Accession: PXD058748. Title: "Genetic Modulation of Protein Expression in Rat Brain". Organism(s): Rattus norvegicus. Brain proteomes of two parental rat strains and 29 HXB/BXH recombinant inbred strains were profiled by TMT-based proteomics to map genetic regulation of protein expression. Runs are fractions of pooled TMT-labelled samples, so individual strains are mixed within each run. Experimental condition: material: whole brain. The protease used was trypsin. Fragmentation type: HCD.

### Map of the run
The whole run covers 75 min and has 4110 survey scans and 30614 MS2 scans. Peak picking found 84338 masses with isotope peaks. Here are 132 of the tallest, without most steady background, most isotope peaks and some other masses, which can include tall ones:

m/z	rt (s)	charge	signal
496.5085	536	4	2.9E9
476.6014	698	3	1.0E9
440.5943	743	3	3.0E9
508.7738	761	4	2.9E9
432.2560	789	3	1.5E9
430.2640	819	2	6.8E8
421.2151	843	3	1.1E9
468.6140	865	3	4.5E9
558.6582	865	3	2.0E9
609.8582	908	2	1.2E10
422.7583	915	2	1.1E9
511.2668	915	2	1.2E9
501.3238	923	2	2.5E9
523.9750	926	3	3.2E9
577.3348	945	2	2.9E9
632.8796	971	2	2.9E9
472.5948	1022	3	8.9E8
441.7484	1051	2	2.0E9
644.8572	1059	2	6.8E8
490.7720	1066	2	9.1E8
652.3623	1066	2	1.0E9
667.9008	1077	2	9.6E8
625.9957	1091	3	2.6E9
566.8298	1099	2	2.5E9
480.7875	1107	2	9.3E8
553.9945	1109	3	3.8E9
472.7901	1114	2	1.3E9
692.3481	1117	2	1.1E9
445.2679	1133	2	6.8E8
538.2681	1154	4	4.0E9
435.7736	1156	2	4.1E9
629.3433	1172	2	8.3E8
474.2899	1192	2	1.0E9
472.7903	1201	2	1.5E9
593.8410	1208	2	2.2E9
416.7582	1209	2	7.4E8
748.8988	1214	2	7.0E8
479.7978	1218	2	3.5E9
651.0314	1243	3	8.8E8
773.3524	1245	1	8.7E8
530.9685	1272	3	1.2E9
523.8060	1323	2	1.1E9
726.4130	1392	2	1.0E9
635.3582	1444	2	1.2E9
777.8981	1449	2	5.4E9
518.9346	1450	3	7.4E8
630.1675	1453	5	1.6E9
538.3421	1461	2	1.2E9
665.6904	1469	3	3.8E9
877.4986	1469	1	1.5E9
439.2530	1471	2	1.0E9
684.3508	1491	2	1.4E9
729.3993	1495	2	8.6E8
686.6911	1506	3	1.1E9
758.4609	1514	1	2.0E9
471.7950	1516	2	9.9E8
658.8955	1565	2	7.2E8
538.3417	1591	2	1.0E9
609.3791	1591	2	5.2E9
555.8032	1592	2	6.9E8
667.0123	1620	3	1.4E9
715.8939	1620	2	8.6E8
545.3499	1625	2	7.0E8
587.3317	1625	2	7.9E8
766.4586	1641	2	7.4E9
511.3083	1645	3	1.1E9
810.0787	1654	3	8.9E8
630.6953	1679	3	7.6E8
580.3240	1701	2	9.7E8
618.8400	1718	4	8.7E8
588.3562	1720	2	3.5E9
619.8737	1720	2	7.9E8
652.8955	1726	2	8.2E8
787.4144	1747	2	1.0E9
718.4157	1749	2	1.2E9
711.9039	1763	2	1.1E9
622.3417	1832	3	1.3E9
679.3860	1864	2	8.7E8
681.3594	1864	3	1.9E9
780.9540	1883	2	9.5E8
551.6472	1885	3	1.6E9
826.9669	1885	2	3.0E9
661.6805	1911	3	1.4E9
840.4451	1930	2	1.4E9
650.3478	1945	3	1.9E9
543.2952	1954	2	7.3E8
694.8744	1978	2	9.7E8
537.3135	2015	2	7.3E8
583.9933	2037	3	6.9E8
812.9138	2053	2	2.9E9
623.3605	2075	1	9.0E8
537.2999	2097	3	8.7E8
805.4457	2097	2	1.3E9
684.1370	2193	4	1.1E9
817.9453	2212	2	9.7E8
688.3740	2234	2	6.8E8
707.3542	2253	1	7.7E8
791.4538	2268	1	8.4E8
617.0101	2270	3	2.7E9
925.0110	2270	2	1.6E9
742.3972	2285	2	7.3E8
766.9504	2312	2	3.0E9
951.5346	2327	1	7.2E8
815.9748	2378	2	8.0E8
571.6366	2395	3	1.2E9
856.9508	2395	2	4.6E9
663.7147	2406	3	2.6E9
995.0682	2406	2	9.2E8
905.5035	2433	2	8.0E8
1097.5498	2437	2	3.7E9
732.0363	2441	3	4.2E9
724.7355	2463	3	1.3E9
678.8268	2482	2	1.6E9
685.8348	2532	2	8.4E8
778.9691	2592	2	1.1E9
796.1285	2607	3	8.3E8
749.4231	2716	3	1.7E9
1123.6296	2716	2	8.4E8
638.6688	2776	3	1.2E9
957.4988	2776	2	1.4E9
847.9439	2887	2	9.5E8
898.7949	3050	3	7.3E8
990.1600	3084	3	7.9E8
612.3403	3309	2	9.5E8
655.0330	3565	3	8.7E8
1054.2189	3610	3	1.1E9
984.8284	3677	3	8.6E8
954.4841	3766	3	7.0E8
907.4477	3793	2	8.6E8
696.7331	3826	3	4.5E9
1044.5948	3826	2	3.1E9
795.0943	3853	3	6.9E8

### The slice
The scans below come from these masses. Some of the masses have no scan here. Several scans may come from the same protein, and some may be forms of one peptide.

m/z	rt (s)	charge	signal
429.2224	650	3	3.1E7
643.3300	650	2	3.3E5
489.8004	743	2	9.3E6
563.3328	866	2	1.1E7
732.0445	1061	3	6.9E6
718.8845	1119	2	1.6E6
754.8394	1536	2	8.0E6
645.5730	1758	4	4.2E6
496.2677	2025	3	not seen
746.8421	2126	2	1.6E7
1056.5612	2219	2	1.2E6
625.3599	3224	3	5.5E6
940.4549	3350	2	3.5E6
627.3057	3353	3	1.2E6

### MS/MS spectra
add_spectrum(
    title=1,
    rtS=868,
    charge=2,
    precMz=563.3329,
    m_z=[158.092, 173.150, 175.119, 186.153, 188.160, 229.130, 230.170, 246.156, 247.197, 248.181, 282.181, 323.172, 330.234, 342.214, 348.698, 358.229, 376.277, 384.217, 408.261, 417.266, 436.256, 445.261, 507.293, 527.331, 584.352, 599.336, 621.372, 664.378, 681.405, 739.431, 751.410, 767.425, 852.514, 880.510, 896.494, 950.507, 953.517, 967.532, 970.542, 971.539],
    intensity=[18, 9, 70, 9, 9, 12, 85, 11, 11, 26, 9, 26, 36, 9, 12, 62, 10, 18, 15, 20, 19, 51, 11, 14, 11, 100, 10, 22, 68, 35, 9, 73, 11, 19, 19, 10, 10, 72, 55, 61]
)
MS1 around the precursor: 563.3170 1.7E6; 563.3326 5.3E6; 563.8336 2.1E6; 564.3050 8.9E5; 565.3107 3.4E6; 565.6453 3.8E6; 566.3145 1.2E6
Annotated peaks: {"y(1)-NH3": 158.092, "y(1)": 175.119, "y(2)-NH3": 229.130, "whole tag": 230.170, "y(2)": 246.156, "internal-PAL": 282.181, "internal-PGPA": 323.172, "a(1)": 330.234, "y(3)-NH3": 342.214, "b(1)": 358.229, "a(2)": 417.266, "internal-PGPAL": 436.256, "b(2)": 445.261, "internal-PGPALA": 507.293, "y(5)": 527.331, "y(6)": 584.352, "b(4)": 599.336, "y(7)-NH3": 664.378, "y(7)": 681.405, "a(6)": 739.431, "y(8)-NH3": 751.410, "b(6)": 767.425, "a(7)": 852.514, "b(7)": 880.510}
Proposed sequence: [+229.1629]-QSPGPALAR - 0.99
Protein: Forkhead box protein K1 (Foxk1, D3ZU55)

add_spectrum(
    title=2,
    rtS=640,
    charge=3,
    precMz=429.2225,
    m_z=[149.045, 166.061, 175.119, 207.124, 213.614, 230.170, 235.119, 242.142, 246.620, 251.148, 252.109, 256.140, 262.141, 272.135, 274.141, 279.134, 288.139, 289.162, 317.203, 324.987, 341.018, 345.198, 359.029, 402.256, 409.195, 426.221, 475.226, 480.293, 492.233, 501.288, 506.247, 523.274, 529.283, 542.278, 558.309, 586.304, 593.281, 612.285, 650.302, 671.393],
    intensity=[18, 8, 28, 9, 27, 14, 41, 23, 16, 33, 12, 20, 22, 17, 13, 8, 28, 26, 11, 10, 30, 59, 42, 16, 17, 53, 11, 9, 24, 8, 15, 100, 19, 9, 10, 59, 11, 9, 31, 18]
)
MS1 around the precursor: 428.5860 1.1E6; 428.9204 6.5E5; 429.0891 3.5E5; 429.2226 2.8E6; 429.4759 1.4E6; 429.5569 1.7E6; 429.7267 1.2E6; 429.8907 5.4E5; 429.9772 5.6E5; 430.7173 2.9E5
Annotated peaks: {"y(1)": 175.119, "internal-PH-CO": 207.124, "y(3) 2+": 213.614, "whole tag": 230.170, "internal-PH": 235.119, "internal-HN": 252.109, "y(4) 2+": 262.141, "y(2)-NH3": 272.135, "y(2)": 289.162, "a(1)": 317.203, "b(1)": 345.198, "y(3)-NH3": 409.195, "y(3)": 426.221, "b(2)": 492.233, "y(4)-NH3": 506.247, "y(4)": 523.274, "b(3)-CH4SO": 529.283, "b(4)-CH4SO": 586.304, "b(3)": 593.281, "b(4)": 650.302}
Proposed sequence: [+229.1629]-DM[+15.9949]TGLPHNR - 0.99
Protein: Arf-GAP domain and FG repeat-containing protein 1 (Agfg1, Q4KLH5)

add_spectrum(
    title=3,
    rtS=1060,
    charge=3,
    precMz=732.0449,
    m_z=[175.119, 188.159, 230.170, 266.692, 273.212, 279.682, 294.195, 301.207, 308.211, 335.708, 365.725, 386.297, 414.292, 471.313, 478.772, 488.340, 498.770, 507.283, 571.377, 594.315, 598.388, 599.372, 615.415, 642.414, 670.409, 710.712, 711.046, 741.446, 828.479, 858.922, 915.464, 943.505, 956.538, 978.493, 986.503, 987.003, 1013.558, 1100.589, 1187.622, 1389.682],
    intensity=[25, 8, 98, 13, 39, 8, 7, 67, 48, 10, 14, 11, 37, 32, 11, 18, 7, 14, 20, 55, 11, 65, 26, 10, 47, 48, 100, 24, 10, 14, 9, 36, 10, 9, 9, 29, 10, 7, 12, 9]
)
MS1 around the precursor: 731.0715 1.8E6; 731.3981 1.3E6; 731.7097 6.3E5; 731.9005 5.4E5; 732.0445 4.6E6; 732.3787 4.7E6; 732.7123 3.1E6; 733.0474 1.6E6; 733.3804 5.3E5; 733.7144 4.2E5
Annotated peaks: {"y(1)": 175.119, "whole tag": 230.170, "y(2) 2+": 266.692, "a(1)": 273.212, "b(1)": 301.207, "a(2)": 386.297, "b(2)": 414.292, "b(3)": 471.313, "a(4)": 571.377, "b(4)": 599.372, "y(3)-CH4SO": 615.415, "a(5)": 642.414, "b(5)": 670.409, "p-CH4SO 3+": 710.712, "p-CH4SO 3+ isotope": 711.046, "b(6)": 741.446, "b(7)": 828.479, "b(8)": 943.505, "y(6)-CH4SO": 956.538, "y(7)-CH4SO": 1013.558, "y(8)-CH4SO": 1100.589, "y(9)-CH4SO": 1187.622, "y(11)-CH4SO": 1389.682}
Proposed sequence: [+229.1629]-ALGQAASDSSGPEDM[+15.9949]K[+229.1629]R - 0.99
Protein: Nodal modulator 1 (Nomo1, D3ZSA9)

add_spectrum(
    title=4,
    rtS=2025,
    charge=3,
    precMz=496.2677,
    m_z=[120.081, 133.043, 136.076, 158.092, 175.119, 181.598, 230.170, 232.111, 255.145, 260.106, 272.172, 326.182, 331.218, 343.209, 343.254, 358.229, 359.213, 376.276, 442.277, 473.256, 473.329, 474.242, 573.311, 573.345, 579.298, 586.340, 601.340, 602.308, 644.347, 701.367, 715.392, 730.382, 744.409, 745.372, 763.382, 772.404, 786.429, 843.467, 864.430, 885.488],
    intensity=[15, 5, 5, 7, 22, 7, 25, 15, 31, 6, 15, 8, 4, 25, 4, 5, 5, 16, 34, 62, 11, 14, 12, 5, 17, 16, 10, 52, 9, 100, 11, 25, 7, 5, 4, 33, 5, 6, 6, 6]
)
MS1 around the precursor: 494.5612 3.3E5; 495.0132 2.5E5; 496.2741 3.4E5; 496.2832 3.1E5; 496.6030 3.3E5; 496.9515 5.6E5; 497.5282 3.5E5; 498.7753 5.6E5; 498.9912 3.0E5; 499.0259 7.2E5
Annotated peaks: {"imm. C(cam)": 133.043, "y(1)-NH3": 158.092, "y(1)": 175.119, "whole tag": 230.170, "internal-C[+57.0215]V-CO": 232.111, "y(2)-NH3": 255.145, "internal-C[+57.0215]V": 260.106, "y(2)": 272.172, "y(3)-NH3": 326.182, "y(3)": 343.209, "b(2)": 358.229, "y(4)": 442.277, "b(3)": 473.256, "b(4)": 586.340, "y(5)": 602.308, "b(5)": 701.367, "y(6)": 715.392, "a(6)": 744.409, "b(6)": 772.404, "y(7)": 786.429, "b(7)": 885.488}
Proposed sequence: [+229.1629]-GADIDALC[+57.0215]VAPR - 0.99
Protein: Poly(A) polymerase (Papola, A0A8I6A6U9)

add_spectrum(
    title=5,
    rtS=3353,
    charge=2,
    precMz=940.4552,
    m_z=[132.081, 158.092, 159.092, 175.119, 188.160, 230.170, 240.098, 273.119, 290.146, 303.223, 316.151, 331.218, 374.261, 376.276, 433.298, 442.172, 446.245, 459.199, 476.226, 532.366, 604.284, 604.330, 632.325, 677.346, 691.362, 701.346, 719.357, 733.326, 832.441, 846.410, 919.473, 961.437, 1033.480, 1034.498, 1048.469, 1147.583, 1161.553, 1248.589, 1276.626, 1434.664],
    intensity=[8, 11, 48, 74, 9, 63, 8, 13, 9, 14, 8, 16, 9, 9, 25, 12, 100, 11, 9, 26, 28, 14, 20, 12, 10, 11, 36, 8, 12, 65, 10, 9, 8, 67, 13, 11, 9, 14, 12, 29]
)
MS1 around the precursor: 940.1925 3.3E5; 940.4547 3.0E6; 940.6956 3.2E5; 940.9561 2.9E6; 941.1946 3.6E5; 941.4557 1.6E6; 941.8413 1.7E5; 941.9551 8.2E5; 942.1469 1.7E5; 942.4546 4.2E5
Annotated peaks: {"y(1)-NH3": 158.092, "imm. W": 159.092, "y(1)": 175.119, "whole tag": 230.170, "y(2)-NH3": 273.119, "y(2)": 290.146, "a(1)": 303.223, "internal-LSD": 316.151, "b(1)": 331.218, "b(2)": 446.245, "y(3)-NH3": 459.199, "y(3)": 476.226, "y(4)": 604.284, "a(3)": 604.330, "b(3)": 632.325, "a(4)": 691.362, "b(4)-H2O": 701.346, "b(4)": 719.357, "y(5)": 733.326, "b(5)": 832.441, "y(6)": 846.410, "b(6)": 919.473, "y(7)": 961.437, "b(7)": 1034.498, "y(8)": 1048.469, "b(8)": 1147.583, "y(9)": 1161.553, "y(10)": 1248.589, "b(9)": 1276.626, "y(11)": 1434.664}
Proposed sequence: [+229.1629]-TDWSLSDLEQWDR - 0.99
Protein: Phosphatidylinositol 3-kinase regulatory subunit beta (Pik3r2, Q63788)

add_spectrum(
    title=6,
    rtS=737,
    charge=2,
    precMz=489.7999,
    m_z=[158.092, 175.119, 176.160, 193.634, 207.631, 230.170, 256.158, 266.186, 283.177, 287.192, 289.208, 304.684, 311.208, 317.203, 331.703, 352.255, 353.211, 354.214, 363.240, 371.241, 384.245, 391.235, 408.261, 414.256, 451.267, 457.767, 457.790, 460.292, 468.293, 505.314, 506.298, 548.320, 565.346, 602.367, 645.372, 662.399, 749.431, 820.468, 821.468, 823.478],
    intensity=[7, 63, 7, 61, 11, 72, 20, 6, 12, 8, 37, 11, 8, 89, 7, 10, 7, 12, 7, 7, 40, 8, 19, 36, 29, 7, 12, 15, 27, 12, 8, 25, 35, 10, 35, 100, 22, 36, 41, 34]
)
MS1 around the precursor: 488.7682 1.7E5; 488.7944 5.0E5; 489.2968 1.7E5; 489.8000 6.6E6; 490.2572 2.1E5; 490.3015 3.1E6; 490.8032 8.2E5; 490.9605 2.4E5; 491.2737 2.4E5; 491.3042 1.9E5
Annotated peaks: {"y(1)-NH3": 158.092, "y(1)": 175.119, "whole tag": 230.170, "y(5) 2+": 283.177, "a(1)": 289.208, "b(1)": 317.203, "y(6) 2+": 331.703, "y(3)-NH3": 354.214, "y(3)": 371.241, "internal-PPPV": 391.235, "b(2)": 414.256, "y(4)-NH3": 451.267, "y(4)": 468.293, "y(5)-NH3": 548.320, "y(5)": 565.346, "y(6)-NH3": 645.372, "y(6)": 662.399}
Proposed sequence: [+229.1629]-SPPPPVR - 0.99
Protein: TBC1 domain family, member 10b (Predicted) (Tbc1d10b, A6I9M3)

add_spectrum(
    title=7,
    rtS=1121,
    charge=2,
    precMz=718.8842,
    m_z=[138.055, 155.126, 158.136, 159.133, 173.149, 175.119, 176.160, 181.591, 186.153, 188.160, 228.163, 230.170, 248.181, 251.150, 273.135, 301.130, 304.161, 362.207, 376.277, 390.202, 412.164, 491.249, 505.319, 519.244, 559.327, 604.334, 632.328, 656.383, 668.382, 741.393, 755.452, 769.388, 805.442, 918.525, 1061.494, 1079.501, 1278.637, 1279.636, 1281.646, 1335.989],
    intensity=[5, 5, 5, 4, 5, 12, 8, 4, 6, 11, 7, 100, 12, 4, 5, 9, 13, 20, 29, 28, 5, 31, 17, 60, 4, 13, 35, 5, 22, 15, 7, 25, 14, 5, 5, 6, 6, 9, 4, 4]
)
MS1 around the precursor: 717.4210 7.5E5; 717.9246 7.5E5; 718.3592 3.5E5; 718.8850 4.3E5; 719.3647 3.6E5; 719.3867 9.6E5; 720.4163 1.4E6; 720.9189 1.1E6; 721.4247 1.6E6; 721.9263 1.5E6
Annotated peaks: {"whole tag": 230.170, "internal-LH": 251.150, "internal-HY-CO": 273.135, "internal-HY": 301.130, "a(1)": 362.207, "y(1)": 376.277, "b(1)": 390.202, "a(2)": 491.249, "y(2)": 505.319, "b(2)": 519.244, "a(3)": 604.334, "b(3)": 632.328, "y(3)": 668.382, "a(4)": 741.393, "b(4)": 769.388, "y(4)": 805.442, "y(5)": 918.525, "b(6)": 1061.494}
Proposed sequence: [+229.1629]-C[+57.0215]ELHYEK[+229.1629] - 0.99
Protein: Haptoglobin (Hp, P06866)

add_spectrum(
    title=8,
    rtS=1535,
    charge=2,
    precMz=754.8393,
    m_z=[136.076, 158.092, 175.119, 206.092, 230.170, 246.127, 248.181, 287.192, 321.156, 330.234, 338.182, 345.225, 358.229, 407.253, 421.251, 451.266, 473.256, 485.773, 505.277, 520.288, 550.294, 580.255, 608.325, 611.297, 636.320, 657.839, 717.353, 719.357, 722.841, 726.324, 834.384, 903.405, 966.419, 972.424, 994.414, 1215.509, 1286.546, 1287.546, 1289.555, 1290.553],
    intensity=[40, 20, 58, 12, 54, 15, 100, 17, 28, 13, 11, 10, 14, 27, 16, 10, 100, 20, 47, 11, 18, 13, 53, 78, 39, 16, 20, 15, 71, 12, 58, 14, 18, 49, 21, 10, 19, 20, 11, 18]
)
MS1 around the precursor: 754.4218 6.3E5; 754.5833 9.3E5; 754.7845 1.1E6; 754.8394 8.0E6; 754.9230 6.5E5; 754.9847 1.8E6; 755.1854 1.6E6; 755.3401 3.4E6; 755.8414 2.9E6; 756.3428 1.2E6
Annotated peaks: {"imm. Y": 136.076, "y(1)-NH3": 158.092, "y(1)": 175.119, "whole tag": 230.170, "b(1)": 287.192, "y(2)-NH3": 321.156, "a(2)": 330.234, "y(2)": 338.182, "b(2)": 358.229, "y(3)": 451.266, "b(3)": 473.256, "a(4)": 608.325, "y(4)": 611.297, "b(4)": 636.320, "b(5)-CH4SO": 719.357, "p-CH4SO 2+": 722.841, "y(5)": 726.324, "b(6)-CH4SO": 834.384, "y(7)-CH4SO": 972.424, "b(7)-CH4SO": 994.414}
Proposed sequence: [+229.1629]-GADYM[+15.9949]DC[+57.0215]LYR - 0.99
Protein: Cullin 2 (Cul2, D4A0H4)

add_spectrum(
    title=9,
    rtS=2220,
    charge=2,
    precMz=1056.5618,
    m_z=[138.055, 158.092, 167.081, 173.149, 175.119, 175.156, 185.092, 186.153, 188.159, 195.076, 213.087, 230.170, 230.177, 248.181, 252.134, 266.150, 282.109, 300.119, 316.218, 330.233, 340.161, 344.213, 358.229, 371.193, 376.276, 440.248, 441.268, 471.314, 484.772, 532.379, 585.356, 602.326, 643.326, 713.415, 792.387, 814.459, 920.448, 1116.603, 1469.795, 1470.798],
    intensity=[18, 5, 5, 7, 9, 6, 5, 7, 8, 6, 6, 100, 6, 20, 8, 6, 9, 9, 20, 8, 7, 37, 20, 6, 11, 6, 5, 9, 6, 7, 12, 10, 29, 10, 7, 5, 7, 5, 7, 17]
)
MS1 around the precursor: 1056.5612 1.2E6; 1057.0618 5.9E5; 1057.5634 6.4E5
Annotated peaks: {"y(1)-NH3": 158.092, "y(1)": 175.119, "whole tag": 230.170, "internal-PSD-H2O": 282.109, "internal-PSD": 300.119, "a(1)": 316.218, "b(1)": 344.213, "internal-AGLE": 371.193, "b(2)": 441.268, "y(6)": 602.326, "b(4)": 643.326, "y(15)": 1469.795}
Proposed sequence: [+229.1629]-NPSDPSVAGLETIPTATGR - 0.90
Protein: Delta(14)-sterol reductase TM7SF2 (Tm7sf2, A6HZC6)

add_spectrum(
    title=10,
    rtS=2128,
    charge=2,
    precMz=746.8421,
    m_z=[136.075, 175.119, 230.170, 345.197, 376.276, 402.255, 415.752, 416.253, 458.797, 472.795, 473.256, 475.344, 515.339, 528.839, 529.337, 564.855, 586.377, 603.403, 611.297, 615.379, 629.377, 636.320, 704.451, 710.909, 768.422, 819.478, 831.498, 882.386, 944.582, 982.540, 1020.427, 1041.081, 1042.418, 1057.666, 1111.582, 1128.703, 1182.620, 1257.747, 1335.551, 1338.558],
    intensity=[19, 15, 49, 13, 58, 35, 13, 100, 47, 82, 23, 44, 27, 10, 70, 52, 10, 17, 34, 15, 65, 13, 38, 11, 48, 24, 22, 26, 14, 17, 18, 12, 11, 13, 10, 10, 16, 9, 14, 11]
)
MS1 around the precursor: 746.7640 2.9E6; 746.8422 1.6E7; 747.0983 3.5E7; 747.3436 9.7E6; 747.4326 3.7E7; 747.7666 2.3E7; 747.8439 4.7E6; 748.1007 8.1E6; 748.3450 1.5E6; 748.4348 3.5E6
Compared with scan 8, this peptide measures about 15.99 Da lighter. Shared peaks include that scan's b(3), b(4), y(1) and y(4).
Annotated peaks: {"imm. Y": 136.075, "y(1)": 175.119, "whole tag": 230.170, "b(3)": 473.256, "y(4)": 611.297, "b(4)": 636.320, "b(6)": 882.386, "y(7)": 1020.427, "b(7)": 1042.418}
Proposed sequence: [+229.1629]-GADYMDC[+57.0215]LYR - 0.90
Protein: Cullin 2 (Cul2, D4A0H4)
Probable second peptide in the scan: [+229.1629]-DK[+229.1629]EIIAEYDTQVK[+229.1629] (3+), giving y(1) 376.276, y(2) 475.344, y(3) 603.403, y(4) 704.451, y(5) 819.478, b(3) 831.498, b(4) 944.582, y(6) 982.540, b(5) 1057.666, y(7) 1111.582, b(6) 1128.703, y(8) 1182.620, b(7) 1257.747

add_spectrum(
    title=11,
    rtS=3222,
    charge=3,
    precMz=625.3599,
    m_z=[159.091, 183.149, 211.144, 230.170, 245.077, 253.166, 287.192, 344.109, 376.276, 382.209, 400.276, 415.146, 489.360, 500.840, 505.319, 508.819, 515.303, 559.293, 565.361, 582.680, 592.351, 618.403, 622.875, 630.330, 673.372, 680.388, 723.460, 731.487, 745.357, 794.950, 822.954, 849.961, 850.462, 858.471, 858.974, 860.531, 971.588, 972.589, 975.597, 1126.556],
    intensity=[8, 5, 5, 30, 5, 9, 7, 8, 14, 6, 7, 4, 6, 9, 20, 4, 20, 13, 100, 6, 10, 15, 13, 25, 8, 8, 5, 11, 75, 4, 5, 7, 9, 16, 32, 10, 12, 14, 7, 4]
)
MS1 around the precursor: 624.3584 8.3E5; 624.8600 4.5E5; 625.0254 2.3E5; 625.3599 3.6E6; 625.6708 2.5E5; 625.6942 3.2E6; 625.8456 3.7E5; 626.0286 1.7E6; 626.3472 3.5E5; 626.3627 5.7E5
Annotated peaks: {"whole tag": 230.170, "y(2) 2+": 253.166, "b(1)": 287.192, "b(2)": 400.276, "y(2)": 505.319, "y(6) 2+": 508.819, "b(3)": 515.303, "y(7) 2+": 565.361, "y(3)": 618.403, "y(8) 2+": 622.875, "b(4)": 630.330, "y(9) 2+": 680.388, "y(4)": 731.487, "b(5)": 745.357, "y(5)": 860.531, "b(8)-NH3": 1126.556}
Proposed sequence: [+229.1629]-GLDDDLRELLK[+229.1629]E - 0.99
Protein: Serine/threonine-protein phosphatase CPPED1 (Cpped1, Q66H71)

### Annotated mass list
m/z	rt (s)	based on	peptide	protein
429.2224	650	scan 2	[+229.1629]-DM[+15.9949]TGLPHNR	Agfg1
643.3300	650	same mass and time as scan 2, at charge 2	[+229.1629]-DM[+15.9949]TGLPHNR	Agfg1
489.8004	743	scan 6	[+229.1629]-SPPPPVR	Tbc1d10b
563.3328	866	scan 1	[+229.1629]-QSPGPALAR	Foxk1
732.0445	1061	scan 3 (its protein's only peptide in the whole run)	[+229.1629]-ALGQAASDSSGPEDM[+15.9949]K[+229.1629]R	Nomo1 (rests on one peptide)
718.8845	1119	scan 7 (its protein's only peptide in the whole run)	[+229.1629]-C[+57.0215]ELHYEK[+229.1629]	Hp (rests on one peptide)
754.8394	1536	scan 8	[+229.1629]-GADYM[+15.9949]DC[+57.0215]LYR	Cul2
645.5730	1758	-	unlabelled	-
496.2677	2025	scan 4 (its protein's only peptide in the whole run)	[+229.1629]-GADIDALC[+57.0215]VAPR	Papola (rests on one peptide)
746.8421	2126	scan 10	[+229.1629]-GADYMDC[+57.0215]LYR	Cul2
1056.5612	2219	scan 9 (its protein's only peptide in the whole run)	[+229.1629]-NPSDPSVAGLETIPTATGR	Tm7sf2 (rests on one peptide)
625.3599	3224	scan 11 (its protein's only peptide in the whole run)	[+229.1629]-GLDDDLRELLK[+229.1629]E	Cpped1 (rests on one peptide)
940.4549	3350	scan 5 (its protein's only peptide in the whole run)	[+229.1629]-TDWSLSDLEQWDR	Pik3r2 (rests on one peptide)
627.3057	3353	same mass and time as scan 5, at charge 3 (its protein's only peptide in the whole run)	[+229.1629]-TDWSLSDLEQWDR	Pik3r2 (rests on one peptide)